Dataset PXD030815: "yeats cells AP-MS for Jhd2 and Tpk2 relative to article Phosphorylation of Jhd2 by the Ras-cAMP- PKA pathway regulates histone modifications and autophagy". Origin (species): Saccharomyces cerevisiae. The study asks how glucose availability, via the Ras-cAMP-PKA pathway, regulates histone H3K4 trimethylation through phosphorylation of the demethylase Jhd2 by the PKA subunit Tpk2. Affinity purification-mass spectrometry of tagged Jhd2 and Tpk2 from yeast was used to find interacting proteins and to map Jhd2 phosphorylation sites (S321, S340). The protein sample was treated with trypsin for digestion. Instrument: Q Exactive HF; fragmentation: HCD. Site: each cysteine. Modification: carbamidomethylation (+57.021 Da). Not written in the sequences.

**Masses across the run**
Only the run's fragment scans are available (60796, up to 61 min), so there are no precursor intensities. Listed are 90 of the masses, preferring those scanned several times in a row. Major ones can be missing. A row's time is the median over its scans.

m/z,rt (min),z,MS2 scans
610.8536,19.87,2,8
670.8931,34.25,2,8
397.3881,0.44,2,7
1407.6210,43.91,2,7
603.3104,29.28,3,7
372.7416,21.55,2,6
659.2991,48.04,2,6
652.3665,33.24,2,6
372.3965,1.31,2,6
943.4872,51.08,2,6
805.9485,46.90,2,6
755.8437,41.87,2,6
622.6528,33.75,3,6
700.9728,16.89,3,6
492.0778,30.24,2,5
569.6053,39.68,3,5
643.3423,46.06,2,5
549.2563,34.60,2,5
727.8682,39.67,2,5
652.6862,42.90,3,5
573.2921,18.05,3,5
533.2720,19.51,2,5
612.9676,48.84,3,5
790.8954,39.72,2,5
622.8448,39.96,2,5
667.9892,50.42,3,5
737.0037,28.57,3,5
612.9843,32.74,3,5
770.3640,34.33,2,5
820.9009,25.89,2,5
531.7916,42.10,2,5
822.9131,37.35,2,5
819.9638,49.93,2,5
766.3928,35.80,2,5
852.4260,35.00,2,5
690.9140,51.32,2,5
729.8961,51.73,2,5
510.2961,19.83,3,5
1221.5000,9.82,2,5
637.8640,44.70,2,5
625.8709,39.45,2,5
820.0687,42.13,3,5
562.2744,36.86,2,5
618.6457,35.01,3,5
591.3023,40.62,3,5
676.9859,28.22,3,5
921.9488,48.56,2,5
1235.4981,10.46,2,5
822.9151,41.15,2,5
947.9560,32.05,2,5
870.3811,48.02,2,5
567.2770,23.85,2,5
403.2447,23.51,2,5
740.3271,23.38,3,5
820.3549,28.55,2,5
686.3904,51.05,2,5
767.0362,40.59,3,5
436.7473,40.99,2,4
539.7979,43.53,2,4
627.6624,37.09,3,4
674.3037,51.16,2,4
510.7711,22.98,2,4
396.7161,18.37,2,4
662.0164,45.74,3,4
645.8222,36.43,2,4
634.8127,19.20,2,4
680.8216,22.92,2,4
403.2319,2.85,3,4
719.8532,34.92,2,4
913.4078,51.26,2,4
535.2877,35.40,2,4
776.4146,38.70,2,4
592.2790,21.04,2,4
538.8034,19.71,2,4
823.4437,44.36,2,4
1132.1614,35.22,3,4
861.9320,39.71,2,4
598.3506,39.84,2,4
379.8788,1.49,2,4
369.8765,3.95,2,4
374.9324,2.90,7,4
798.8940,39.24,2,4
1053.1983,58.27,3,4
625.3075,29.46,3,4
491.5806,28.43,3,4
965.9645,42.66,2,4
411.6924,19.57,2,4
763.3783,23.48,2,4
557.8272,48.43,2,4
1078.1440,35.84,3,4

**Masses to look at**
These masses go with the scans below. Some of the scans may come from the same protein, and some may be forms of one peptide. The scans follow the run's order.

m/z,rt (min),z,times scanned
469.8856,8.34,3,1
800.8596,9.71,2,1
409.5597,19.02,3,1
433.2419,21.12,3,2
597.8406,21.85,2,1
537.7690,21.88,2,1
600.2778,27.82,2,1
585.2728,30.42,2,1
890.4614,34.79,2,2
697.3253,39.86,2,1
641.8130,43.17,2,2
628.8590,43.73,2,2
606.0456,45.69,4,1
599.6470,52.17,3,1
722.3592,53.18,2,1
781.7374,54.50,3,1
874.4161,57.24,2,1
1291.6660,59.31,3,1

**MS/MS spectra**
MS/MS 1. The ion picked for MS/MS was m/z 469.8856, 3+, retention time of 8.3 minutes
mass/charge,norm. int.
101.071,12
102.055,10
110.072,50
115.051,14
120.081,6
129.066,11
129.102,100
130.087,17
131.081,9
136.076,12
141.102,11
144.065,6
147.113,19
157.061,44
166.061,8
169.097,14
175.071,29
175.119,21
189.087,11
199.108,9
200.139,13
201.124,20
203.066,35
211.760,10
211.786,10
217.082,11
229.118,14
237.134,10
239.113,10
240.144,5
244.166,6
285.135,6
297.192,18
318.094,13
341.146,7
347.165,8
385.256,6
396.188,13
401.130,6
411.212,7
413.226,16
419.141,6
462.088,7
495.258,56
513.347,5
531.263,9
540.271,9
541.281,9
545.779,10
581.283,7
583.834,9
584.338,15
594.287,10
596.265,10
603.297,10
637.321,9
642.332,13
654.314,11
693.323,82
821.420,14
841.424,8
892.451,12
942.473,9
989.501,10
Peptide call: SDDTPAKPSSSGMK, probability 0.99
Protein: 3-isopropylmalate dehydratase (LEU1, P07264)
Labelled peaks:
147.113  y1+ +K
596.265  y6+
693.323  y7+ +P
347.165  y7++
821.420  y8+ +K
411.212  y8++
892.451  y9+ +A
989.501  y10+ +P
495.258  y10++
545.779  y11++ +T
603.297  y12++ +D
203.066  b2+ +SD
318.094  b3+ +D
419.141  b4+ +T
129.102  y1-H2O+
130.087  y1-NH3+
594.287  y12-H2O++
401.130  b4-H2O+
175.071  a2+
297.192  int PAK

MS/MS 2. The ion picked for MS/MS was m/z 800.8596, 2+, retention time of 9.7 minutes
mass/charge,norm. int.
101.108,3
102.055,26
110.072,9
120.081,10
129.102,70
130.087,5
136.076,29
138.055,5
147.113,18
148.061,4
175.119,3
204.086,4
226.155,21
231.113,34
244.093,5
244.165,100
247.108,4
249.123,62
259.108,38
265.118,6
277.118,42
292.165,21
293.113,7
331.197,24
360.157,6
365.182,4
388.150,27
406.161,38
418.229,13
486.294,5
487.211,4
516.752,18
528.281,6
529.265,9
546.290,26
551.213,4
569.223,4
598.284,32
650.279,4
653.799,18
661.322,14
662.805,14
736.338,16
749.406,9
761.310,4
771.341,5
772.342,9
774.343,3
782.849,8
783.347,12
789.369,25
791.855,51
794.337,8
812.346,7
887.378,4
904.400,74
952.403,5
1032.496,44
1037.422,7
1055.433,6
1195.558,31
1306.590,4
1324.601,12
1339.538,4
Peptide call: EFEYKDQDQSSPK, probability 0.99
Protein: 3-isopropylmalate dehydratase (LEU1, P07264)
Labelled peaks:
147.113  y1+ +K
244.165  y2+ +P
331.197  y3+ +S
418.229  y4+ +S
546.290  y5+ +Q
789.369  y7+ +QD
904.400  y8+ +D
1032.496  y9+ +K
516.752  y9++
1195.558  y10+ +Y
598.284  y10++
1324.601  y11+ +E
662.805  y11++
736.338  y12++ +F
277.118  b2+ +EF
406.161  b3+ +E
569.223  b4+ +Y
812.346  b6+ +KD
1055.433  b8+ +QD
129.102  y1-H2O+
130.087  y1-NH3+
226.155  y2-H2O+
528.281  y5-H2O+
529.265  y5-NH3+
772.342  y7-NH3+
887.378  y8-NH3+
1306.590  y11-H2O+
653.799  y11-H2O++
259.108  b2-H2O+
388.150  b3-H2O+
551.213  b4-H2O+
794.337  b6-H2O+
1037.422  b8-H2O+
1339.538  b11-H2O+
102.055  a1+
249.123  a2+
791.855  parent-H2O++
244.093  int DQ
265.118  int EY-CO
292.165  int YK
293.113  int EY
487.211  int KDQD
101.108  immonium K
120.081  immonium F
136.076  immonium Y

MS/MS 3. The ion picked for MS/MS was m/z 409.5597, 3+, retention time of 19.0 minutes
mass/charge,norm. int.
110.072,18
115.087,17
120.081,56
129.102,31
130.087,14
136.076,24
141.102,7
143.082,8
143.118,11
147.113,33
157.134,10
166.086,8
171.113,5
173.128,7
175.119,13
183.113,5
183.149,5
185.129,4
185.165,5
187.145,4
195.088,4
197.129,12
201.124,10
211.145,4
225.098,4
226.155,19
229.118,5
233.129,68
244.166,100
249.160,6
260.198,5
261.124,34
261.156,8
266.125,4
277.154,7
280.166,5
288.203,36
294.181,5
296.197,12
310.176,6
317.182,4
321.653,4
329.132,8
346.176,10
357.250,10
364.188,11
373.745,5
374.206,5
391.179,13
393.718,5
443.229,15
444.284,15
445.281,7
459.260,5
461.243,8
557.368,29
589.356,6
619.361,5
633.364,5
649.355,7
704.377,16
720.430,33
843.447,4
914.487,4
Peptide call: AAGIAGHFVDIR, probability 0.85
Protein: 3-isopropylmalate dehydratase (LEU1, P07264)
Labelled peaks:
175.119  y1+ +R
288.203  y2+ +I
393.718  y6++
843.447  y7+ +G
914.487  y8+ +A
143.082  b2+ +AA
115.087  a2+
110.072  immonium H
120.081  immonium F

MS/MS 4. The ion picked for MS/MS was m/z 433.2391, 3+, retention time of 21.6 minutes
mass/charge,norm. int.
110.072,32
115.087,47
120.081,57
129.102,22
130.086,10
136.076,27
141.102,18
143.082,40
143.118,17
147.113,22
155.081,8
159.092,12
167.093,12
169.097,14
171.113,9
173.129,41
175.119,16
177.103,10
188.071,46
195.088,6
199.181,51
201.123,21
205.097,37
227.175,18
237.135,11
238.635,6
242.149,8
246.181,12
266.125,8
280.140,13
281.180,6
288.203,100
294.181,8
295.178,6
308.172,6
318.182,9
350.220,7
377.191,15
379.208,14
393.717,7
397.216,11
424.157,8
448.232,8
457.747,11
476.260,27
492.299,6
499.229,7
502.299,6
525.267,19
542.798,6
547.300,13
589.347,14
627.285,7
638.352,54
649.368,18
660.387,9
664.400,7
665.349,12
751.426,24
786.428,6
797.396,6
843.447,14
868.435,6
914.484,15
Against scan 3, the neutral mass is about 71.04 Da heavier. Shared peaks include scan 3's b2+, y1+, y2+, y6++, y7+ and y8+.
Peptide call: AAAGIAGHFVDIR, probability 0.99
Protein: 3-isopropylmalate dehydratase (LEU1, P07264)
Labelled peaks:
175.119  y1+ +R
288.203  y2+ +I
502.299  y4+ +VD
649.368  y5+ +F
786.428  y6+ +H
393.717  y6++
843.447  y7+ +G
914.484  y8+ +A
457.747  y8++
542.798  y10++ +GI
143.082  b2+ +AA
115.087  a2+
242.149  int AGI
266.125  int AGH
379.208  int IAGH
499.229  int HFVD
110.072  immonium H
120.081  immonium F

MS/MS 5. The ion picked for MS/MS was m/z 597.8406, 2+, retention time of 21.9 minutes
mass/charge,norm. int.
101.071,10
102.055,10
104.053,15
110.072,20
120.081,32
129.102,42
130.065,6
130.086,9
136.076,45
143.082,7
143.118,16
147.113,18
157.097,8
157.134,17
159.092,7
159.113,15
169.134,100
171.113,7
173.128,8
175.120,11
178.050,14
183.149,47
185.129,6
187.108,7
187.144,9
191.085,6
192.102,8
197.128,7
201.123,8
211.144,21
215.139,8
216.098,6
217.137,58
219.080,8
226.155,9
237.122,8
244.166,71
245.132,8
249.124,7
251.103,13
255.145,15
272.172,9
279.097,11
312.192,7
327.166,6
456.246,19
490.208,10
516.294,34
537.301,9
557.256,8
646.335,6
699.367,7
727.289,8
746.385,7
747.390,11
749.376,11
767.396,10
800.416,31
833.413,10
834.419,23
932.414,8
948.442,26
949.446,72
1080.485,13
Peptide call: ALPITGSVPDPK, probability 0.99
Protein: 3-isopropylmalate dehydratase (LEU1, P07264)
Labelled peaks:
147.113  y1+ +K
244.166  y2+ +P
456.246  y4+ +PD
699.367  y7+ +GSV
800.416  y8+ +T
185.129  b2+ +AL
129.102  y1-H2O+
130.086  y1-NH3+
226.155  y2-H2O+
537.301  y5-H2O+
157.134  a2+

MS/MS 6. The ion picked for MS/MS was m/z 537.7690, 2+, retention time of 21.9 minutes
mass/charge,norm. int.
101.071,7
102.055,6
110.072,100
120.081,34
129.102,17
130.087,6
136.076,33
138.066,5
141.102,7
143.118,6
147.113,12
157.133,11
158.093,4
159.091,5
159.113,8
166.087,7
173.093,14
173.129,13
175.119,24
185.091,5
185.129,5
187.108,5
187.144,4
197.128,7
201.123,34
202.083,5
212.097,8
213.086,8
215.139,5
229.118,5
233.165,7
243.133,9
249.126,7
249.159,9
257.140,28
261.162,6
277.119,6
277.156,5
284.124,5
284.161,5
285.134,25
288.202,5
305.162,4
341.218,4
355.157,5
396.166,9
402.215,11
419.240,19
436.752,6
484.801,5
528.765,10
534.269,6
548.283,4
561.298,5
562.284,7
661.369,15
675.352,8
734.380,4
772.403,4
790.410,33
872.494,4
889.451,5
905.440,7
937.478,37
Peptide call: HFEIEPFR, probability 0.90
Protein: 3-isopropylmalate dehydratase (LEU1, P07264)
Labelled peaks:
175.119  y1+ +R
419.240  y3+ +PF
548.283  y4+ +E
661.369  y5+ +I
790.410  y6+ +E
937.478  y7+ +F
285.134  b2+ +HF
158.093  y1-NH3+
305.162  y2-NH3+
402.215  y3-NH3+
772.403  y6-H2O+
396.166  b3-H2O+
257.140  a2+
528.765  parent-H2O++
215.139  int EI-CO
243.133  int EI
249.126  int FE-CO
277.119  int FE
102.055  immonium E
110.072  immonium H
120.081  immonium F

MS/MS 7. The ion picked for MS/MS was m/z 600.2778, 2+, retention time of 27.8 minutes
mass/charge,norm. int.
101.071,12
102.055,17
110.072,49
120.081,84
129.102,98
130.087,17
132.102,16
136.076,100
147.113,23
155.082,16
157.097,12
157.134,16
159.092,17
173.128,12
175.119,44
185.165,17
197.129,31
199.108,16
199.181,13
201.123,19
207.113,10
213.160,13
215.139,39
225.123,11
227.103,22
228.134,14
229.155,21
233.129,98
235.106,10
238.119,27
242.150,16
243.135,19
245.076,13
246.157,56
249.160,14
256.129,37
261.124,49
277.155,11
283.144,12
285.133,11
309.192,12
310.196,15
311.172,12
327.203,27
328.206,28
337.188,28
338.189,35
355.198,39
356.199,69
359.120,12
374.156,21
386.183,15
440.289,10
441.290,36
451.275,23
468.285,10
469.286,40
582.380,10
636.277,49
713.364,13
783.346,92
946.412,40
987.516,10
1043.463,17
Peptide call: GVPYFGMSDAR, probability 0.99
Protein: 3-isopropylmalate dehydratase (LEU1, P07264)
Labelled peaks:
175.119  y1+ +R
246.157  y2+ +A
636.277  y6+
783.346  y7+ +F
946.412  y8+ +Y
1043.463  y9+ +P
157.097  b2+ +GV
129.102  a2+
120.081  immonium F
136.076  immonium Y

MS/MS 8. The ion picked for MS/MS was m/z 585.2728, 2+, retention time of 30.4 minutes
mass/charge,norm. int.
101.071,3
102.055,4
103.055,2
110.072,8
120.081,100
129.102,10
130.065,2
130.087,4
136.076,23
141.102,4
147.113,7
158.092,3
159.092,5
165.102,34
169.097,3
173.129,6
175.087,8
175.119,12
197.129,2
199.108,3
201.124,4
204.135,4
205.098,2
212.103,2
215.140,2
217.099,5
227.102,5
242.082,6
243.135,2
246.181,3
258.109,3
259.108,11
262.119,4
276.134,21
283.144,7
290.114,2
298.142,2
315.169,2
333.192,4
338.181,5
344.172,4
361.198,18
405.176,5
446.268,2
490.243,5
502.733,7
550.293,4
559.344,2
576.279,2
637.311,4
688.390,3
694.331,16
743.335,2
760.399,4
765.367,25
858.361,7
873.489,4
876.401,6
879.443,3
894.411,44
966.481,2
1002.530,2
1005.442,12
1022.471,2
Peptide call: FQEAGFEWR, probability 0.99
Protein: 3-isopropylmalate dehydratase (LEU1, P07264)
Labelled peaks:
175.119  y1+ +R
361.198  y2+ +W
490.243  y3+ +E
637.311  y4+ +F
694.331  y5+ +G
765.367  y6+ +A
894.411  y7+ +E
1022.471  y8+ +Q
276.134  b2+ +FQ
405.176  b3+ +E
158.092  y1-NH3+
344.172  y2-NH3+
876.401  y7-H2O+
1005.442  y8-NH3+
502.733  y8-H2O++
259.108  b2-NH3+
205.098  int GF
258.109  int QE
101.071  immonium Q
102.055  immonium E
120.081  immonium F
159.092  immonium W

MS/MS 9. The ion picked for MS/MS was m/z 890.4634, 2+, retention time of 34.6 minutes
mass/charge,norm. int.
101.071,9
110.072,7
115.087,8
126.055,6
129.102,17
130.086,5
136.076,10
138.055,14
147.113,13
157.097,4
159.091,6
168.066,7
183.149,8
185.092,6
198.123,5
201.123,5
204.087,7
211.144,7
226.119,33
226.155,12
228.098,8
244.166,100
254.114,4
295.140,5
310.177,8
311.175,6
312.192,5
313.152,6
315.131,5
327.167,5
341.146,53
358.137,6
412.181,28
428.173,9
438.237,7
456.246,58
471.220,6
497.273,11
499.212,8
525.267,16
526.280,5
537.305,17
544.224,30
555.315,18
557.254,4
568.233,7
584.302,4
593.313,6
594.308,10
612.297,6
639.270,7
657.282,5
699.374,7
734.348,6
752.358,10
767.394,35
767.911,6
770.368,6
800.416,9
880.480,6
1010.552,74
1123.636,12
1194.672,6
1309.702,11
Compared with scan 5, this peptide measures about 585.25 Da heavier. Shared peaks include that scan's y1+, y2+, y4+, y7+ and y8+. Moved by the same mass: scan 5's b2+ to 770.368 (b8+ here).
Peptide call: GTSPQDALPITGSVPDPK, probability 0.99
Protein: 3-isopropylmalate dehydratase (LEU1, P07264)
Labelled peaks:
147.113  y1+ +K
244.166  y2+ +P
456.246  y4+ +PD
555.315  y5+ +V
699.374  y7+ +GS
800.416  y8+ +T
1010.552  y10+ +PI
1123.636  y11+ +L
1194.672  y12+ +A
1309.702  y13+ +D
767.911  y15++ +PQ
471.220  b5+
657.282  b7+ +DA
770.368  b8+ +L
129.102  y1-H2O+
130.086  y1-NH3+
226.155  y2-H2O+
438.237  y4-H2O+
537.305  y5-H2O+
228.098  b3-H2O+
568.233  b6-H2O+
639.270  b7-H2O+
752.358  b8-H2O+
157.097  int SP-CO
183.149  int LP-CO
185.092  int SP
198.123  int PQ-CO
211.144  int LP
226.119  int PQ
295.140  int SPQ-H2O
312.192  int PIT
313.152  int SPQ
315.131  int QDA
341.146  int PQD
412.181  int PQDA
525.267  int PQDAL
101.071  immonium Q

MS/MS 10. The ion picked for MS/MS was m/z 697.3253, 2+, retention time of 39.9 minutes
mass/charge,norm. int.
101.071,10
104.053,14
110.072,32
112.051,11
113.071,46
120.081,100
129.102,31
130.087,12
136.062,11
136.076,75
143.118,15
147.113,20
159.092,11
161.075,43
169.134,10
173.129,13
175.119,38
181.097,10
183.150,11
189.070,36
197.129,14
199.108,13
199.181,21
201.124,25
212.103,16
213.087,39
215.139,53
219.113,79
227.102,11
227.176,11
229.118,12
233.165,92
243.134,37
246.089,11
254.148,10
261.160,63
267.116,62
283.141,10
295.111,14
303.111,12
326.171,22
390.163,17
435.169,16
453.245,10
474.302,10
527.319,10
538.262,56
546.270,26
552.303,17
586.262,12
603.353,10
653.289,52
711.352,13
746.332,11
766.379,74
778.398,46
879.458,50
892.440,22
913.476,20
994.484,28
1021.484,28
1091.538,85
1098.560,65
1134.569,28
Peptide call: GMNPDILDAYER, probability 0.99
Protein: 3-isopropylmalate dehydratase (LEU1, P07264)
Labelled peaks:
175.119  y1+ +R
538.262  y4+ +AYE
653.289  y5+ +D
766.379  y6+ +L
879.458  y7+ +I
994.484  y8+ +D
1091.538  y9+ +P
546.270  y9++
189.070  b2+ +GM
303.111  b3+ +N
161.075  a2+
326.171  int PDI
104.053  immonium M
136.076  immonium Y

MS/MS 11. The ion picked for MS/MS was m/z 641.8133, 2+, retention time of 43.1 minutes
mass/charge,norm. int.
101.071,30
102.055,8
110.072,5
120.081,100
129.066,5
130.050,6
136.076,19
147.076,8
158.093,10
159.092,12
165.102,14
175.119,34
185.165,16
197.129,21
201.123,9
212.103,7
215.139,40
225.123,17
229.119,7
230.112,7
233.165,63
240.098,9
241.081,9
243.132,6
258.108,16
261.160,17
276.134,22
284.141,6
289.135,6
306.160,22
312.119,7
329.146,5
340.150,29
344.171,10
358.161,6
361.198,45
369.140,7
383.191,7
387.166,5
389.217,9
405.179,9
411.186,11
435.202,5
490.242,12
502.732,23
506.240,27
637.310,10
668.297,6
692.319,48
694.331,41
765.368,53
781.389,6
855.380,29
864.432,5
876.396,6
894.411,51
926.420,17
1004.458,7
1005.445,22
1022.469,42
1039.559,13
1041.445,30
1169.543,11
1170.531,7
Relative to scan 8, the neutral mass is about 113.08 Da heavier. Recurring here: that scan's y1+, y2+, y3+, y4+, y5+, y6+, y7+ and y8+. Shifted by that mass: scan 8's b2+ to 389.217 (b3+ here).
Peptide call: IFQEAGFEWR, probability 0.99
Protein: 3-isopropylmalate dehydratase (LEU1, P07264)
Labelled peaks:
175.119  y1+ +R
361.198  y2+ +W
490.242  y3+ +E
637.310  y4+ +F
694.331  y5+ +G
765.368  y6+ +A
383.191  y6++
894.411  y7+ +E
1022.469  y8+ +Q
1169.543  y9+ +F
261.160  b2+ +IF
389.217  b3+ +Q
158.093  y1-NH3+
344.171  y2-NH3+
876.396  y7-H2O+
1004.458  y8-H2O+
1005.445  y8-NH3+
502.732  y8-H2O++
233.165  a2+
129.066  int AG
230.112  int QE-CO
240.098  int QE-H2O
258.108  int QE
276.134  int FQ
329.146  int QEA
387.166  int FQE-H2O
405.179  int FQE
101.071  immonium Q
102.055  immonium E
120.081  immonium F
159.092  immonium W
Probable co-eluting peptide: ELDAYWAEMR, 2+, precursor 642.29. Ions: b2+ 243.132, y2+ 306.160, b3+ 358.161, y3+ 435.202, y4+ 506.240, y5+ 692.319, y6+ 855.380, y7+ 926.420, y8+ 1041.445

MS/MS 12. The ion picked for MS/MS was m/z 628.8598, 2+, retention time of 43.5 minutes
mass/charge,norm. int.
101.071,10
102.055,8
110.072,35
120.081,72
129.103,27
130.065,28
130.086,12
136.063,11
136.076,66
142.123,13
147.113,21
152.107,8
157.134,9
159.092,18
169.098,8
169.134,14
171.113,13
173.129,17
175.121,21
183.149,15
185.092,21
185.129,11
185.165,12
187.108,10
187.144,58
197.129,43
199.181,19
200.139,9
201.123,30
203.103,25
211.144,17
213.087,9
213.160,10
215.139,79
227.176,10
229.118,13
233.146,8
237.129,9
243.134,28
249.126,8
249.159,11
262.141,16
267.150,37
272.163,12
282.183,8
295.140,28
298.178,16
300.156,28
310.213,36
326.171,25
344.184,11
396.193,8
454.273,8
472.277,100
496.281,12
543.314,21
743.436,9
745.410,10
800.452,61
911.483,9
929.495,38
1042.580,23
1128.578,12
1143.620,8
Peptide call: LTLEGISAPLDK, probability 0.99
Protein: 3-isopropylmalate dehydratase (LEU1, P07264)
Labelled peaks:
147.113  y1+ +K
262.141  y2+ +D
472.277  y4+ +PL
543.314  y5+ +A
743.436  y7+ +IS
800.452  y8+ +G
929.495  y9+ +E
1042.580  y10+ +L
1143.620  y11+ +T
215.139  b2+ +LT
129.103  y1-H2O+
130.086  y1-NH3+
911.483  y9-H2O+
197.129  b2-H2O+
310.213  b3-H2O+
496.281  b5-H2O+
187.144  a2+
272.163  int ISA
282.183  int APL
300.156  int LEG
326.171  int PLD
344.184  int TLE
102.055  immonium E

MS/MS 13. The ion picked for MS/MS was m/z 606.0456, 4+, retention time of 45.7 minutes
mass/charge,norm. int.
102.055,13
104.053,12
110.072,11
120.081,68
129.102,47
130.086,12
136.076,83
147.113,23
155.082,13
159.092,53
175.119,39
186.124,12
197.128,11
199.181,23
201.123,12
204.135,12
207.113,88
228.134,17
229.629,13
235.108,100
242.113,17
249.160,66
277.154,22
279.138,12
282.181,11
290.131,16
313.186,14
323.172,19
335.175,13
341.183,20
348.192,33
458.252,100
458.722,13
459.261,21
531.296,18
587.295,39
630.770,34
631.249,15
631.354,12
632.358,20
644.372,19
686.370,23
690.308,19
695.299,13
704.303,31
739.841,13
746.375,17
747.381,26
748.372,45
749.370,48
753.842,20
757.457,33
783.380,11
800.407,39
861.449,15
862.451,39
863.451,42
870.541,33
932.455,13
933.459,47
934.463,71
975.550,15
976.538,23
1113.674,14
Peptide call: KDDQGKDQETDFVLNVEPWR via the M+2 peak, probability 0.90
Protein: 3-isopropylmalate dehydratase (LEU1, P07264)
Labelled peaks:
175.119  y1+ +R
458.252  y3+ +PW
229.629  y3++
587.295  y4+ +E
800.407  y6+ +NV
630.770  b11++
704.303  b12++ +F
753.842  b13++ +V
335.175  y5-NH3++
783.380  y6-NH3+
235.108  b4-H2O++
695.299  b12-H2O++
102.055  immonium E
120.081  immonium F
159.092  immonium W

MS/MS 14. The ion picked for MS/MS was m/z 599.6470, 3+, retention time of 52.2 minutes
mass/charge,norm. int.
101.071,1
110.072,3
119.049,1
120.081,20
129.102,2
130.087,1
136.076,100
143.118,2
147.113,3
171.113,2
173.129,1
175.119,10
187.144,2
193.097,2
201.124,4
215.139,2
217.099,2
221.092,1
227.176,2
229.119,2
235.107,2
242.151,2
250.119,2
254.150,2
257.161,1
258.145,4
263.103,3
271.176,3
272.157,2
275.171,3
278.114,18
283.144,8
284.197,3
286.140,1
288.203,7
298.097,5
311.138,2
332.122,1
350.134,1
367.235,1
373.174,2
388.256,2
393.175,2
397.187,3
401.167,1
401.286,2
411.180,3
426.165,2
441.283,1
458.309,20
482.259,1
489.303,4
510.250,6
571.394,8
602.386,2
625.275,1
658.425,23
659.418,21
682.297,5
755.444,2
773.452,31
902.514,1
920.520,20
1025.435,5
Peptide call: HCLVN[Deamidated]GLDDIGITLQK, probability 0.99
Protein: 3-isopropylmalate dehydratase (LEU1, P07264)
Labelled peaks:
147.113  y1+ +K
275.171  y2+ +Q
388.256  y3+ +L
489.303  y4+ +T
602.386  y5+ +I
298.097  b2+ +HC
411.180  b3+ +L
510.250  b4+ +V
625.275  b5+ +N[Deamidated]
682.297  b6+ +G
1025.435  b9+ +LDD
129.102  y1-H2O+
130.087  y1-NH3+
257.161  y2-H2O+
258.145  y2-NH3+
393.175  b3-H2O+
101.071  immonium Q
110.072  immonium H

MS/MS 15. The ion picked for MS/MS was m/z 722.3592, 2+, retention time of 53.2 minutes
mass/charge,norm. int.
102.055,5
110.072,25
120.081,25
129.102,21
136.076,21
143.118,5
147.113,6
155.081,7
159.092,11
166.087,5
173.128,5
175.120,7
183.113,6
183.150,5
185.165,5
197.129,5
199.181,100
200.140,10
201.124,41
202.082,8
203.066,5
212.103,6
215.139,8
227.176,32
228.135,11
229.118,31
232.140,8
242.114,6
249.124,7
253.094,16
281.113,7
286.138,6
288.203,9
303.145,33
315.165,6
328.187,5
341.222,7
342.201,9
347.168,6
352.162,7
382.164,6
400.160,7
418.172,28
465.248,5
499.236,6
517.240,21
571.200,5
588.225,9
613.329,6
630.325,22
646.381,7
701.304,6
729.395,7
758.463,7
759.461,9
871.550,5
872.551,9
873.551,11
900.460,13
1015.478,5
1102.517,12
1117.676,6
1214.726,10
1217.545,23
Peptide call: ILDSDGNVLVDHF, probability 0.99
Protein: 3-isopropylmalate dehydratase (LEU1, P07264)
Labelled peaks:
166.087  y1+ +F
303.145  y2+ +H
418.172  y3+ +D
517.240  y4+ +V
630.325  y5+ +L
729.395  y6+ +V
900.460  y8+ +GN
1015.478  y9+ +D
1102.517  y10+ +S
1217.545  y11+ +D
227.176  b2+ +IL
342.201  b3+ +D
400.160  y3-H2O+
499.236  y4-H2O+
199.181  a2+
201.124  int LD-CO
203.066  int DS
229.118  int LD
253.094  int DH
328.187  int LVD
352.162  int VDH
465.248  int LVDH
110.072  immonium H
120.081  immonium F

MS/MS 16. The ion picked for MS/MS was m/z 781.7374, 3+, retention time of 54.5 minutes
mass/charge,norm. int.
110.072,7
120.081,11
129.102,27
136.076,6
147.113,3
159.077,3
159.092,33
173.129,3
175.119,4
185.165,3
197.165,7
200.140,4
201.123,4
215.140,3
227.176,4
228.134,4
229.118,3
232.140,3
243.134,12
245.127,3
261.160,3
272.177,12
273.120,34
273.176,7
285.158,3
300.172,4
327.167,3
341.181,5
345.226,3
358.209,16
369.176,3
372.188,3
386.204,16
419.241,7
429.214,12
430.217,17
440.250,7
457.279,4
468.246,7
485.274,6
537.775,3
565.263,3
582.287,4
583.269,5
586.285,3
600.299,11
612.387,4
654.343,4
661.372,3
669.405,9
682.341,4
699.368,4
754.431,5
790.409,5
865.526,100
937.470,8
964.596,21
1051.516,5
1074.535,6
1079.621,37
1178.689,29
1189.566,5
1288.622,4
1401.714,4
Against scan 6, this peptide measures about 1268.67 Da heavier. Recurring here: that scan's y1+, y3+, y5+, y6+ and y7+.
Peptide call: KILDSDGNVLVDHFEIEPFR, probability 0.90
Protein: 3-isopropylmalate dehydratase (LEU1, P07264)
Labelled peaks:
175.119  y1+ +R
419.241  y3+ +PF
661.372  y5+ +IE
790.409  y6+ +E
937.470  y7+ +F
1074.535  y8+ +H
537.775  y8++
1189.566  y9+ +D
1288.622  y10+ +V
1401.714  y11+ +L
1051.516  y18++
586.285  y9-H2O++
654.343  b6-H2O+
110.072  immonium H
120.081  immonium F

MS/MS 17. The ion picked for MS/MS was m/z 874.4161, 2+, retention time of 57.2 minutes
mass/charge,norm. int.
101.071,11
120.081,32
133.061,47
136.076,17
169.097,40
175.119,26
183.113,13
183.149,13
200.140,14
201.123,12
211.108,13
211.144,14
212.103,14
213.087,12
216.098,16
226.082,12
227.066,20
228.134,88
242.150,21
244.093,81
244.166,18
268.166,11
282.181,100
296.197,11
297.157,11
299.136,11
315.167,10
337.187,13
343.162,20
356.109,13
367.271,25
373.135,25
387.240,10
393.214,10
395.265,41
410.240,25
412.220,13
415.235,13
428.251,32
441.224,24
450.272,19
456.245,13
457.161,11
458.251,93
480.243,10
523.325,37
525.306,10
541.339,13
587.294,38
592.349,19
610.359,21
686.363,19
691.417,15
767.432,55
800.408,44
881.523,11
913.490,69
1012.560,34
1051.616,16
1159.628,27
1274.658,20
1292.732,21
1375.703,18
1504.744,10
Peptide call: DQETDFVLNVEPWR, probability 0.99
Protein: 3-isopropylmalate dehydratase (LEU1, P07264)
Labelled peaks:
175.119  y1+ +R
458.251  y3+ +PW
587.294  y4+ +E
686.363  y5+ +V
800.408  y6+ +N
913.490  y7+ +L
1012.560  y8+ +V
1159.628  y9+ +F
1274.658  y10+ +D
1375.703  y11+ +T
1504.744  y12+ +E
244.093  b2+ +DQ
373.135  b3+ +E
441.224  y3-NH3+
226.082  b2-H2O+
227.066  b2-NH3+
356.109  b3-NH3+
457.161  b4-NH3+
216.098  a2+
343.162  int NVE
456.245  int LNVE
101.071  immonium Q
120.081  immonium F

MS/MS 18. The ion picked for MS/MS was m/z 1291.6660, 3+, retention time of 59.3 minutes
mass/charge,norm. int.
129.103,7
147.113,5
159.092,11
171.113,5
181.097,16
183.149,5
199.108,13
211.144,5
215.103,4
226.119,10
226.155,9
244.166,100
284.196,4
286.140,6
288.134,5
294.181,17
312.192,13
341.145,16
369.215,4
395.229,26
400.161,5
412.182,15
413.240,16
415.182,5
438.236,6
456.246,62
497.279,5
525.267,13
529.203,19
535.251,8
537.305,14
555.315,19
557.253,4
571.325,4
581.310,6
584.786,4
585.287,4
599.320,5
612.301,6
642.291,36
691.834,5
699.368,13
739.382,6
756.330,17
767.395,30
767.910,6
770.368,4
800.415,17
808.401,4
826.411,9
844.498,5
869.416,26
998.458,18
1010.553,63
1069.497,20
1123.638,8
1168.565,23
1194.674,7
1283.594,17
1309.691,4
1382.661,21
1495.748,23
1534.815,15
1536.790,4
Compared with scan 9, this peptide measures about 2093.06 Da heavier. Shared peaks include scan 9's y5+, y7+, y8+, y10+, y11+, y12+, y13+ and y15++.
Peptide call: FDHEINIEAVDVIPTITWGTSPQDALPITGSVPDPK, probability 0.90
Protein: 3-isopropylmalate dehydratase (LEU1, P07264)
Labelled peaks:
147.113  y1+ +K
244.166  y2+ +P
456.246  y4+ +PD
555.315  y5+ +V
699.368  y7+ +GS
800.415  y8+ +T
1010.553  y10+ +PI
1123.638  y11+ +L
1194.674  y12+ +A
1309.691  y13+ +D
1534.815  y15+ +PQ
767.910  y15++
400.161  b3+ +FDH
529.203  b4+ +E
642.291  b5+ +I
756.330  b6+ +N
869.416  b7+ +I
998.458  b8+ +E
1069.497  b9+ +A
535.251  b9++
1168.565  b10+ +V
584.786  b10++
1283.594  b11+ +D
1382.661  b12+ +V
691.834  b12++
1495.748  b13+ +I
129.103  y1-H2O+
226.155  y2-H2O+
438.236  y4-H2O+
537.305  y5-H2O+
171.113  int AV
181.097  int PT-H2O
183.149  int IP-CO
199.108  int PT
211.144  int IP
215.103  int VD
226.119  int PQ
286.140  int AVD
288.134  int TW
294.181  int IPT-H2O
312.192  int IPT
341.145  int PQD
369.215  int PITG
412.182  int PQDA
413.240  int IEAV
415.182  int EAVD
525.267  int PQDAL
599.320  int PTITW
159.092  immonium W
585.287  b10++ iso1

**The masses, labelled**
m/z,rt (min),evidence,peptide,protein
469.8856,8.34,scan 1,SDDTPAKPSSSGMK,LEU1
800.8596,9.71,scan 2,EFEYKDQDQSSPK,LEU1
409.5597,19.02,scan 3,AAGIAGHFVDIR,LEU1
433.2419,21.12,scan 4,AAAGIAGHFVDIR,LEU1
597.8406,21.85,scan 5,ALPITGSVPDPK,LEU1
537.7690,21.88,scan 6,HFEIEPFR,LEU1
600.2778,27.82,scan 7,GVPYFGMSDAR,LEU1
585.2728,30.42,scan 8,FQEAGFEWR,LEU1
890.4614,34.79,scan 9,GTSPQDALPITGSVPDPK,LEU1
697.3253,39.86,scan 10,GMNPDILDAYER,LEU1
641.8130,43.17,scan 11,IFQEAGFEWR,LEU1
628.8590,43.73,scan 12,LTLEGISAPLDK,LEU1
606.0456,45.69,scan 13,KDDQGKDQETDFVLNVEPWR via the M+2 peak,LEU1
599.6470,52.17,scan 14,HCLVN[Deamidated]GLDDIGITLQK,LEU1
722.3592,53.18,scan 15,ILDSDGNVLVDHF,LEU1
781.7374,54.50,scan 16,KILDSDGNVLVDHFEIEPFR,LEU1
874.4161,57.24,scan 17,DQETDFVLNVEPWR,LEU1
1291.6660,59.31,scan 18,FDHEINIEAVDVIPTITWGTSPQDALPITGSVPDPK,LEU1

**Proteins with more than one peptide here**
- Scans 1, 2, 3, 4, 5, 6, 7, 8, 9, 10, 11, 12, 13, 14, 15, 16, 17 and 18: 18 peptides of 3-isopropylmalate dehydratase (LEU1, P07264). These scans cover residues 107-117, 286-321, 408-417, 426-437, 465-490, 533-546, 549-560, 594-613, 696-715 and 717-732 of its 779 residues.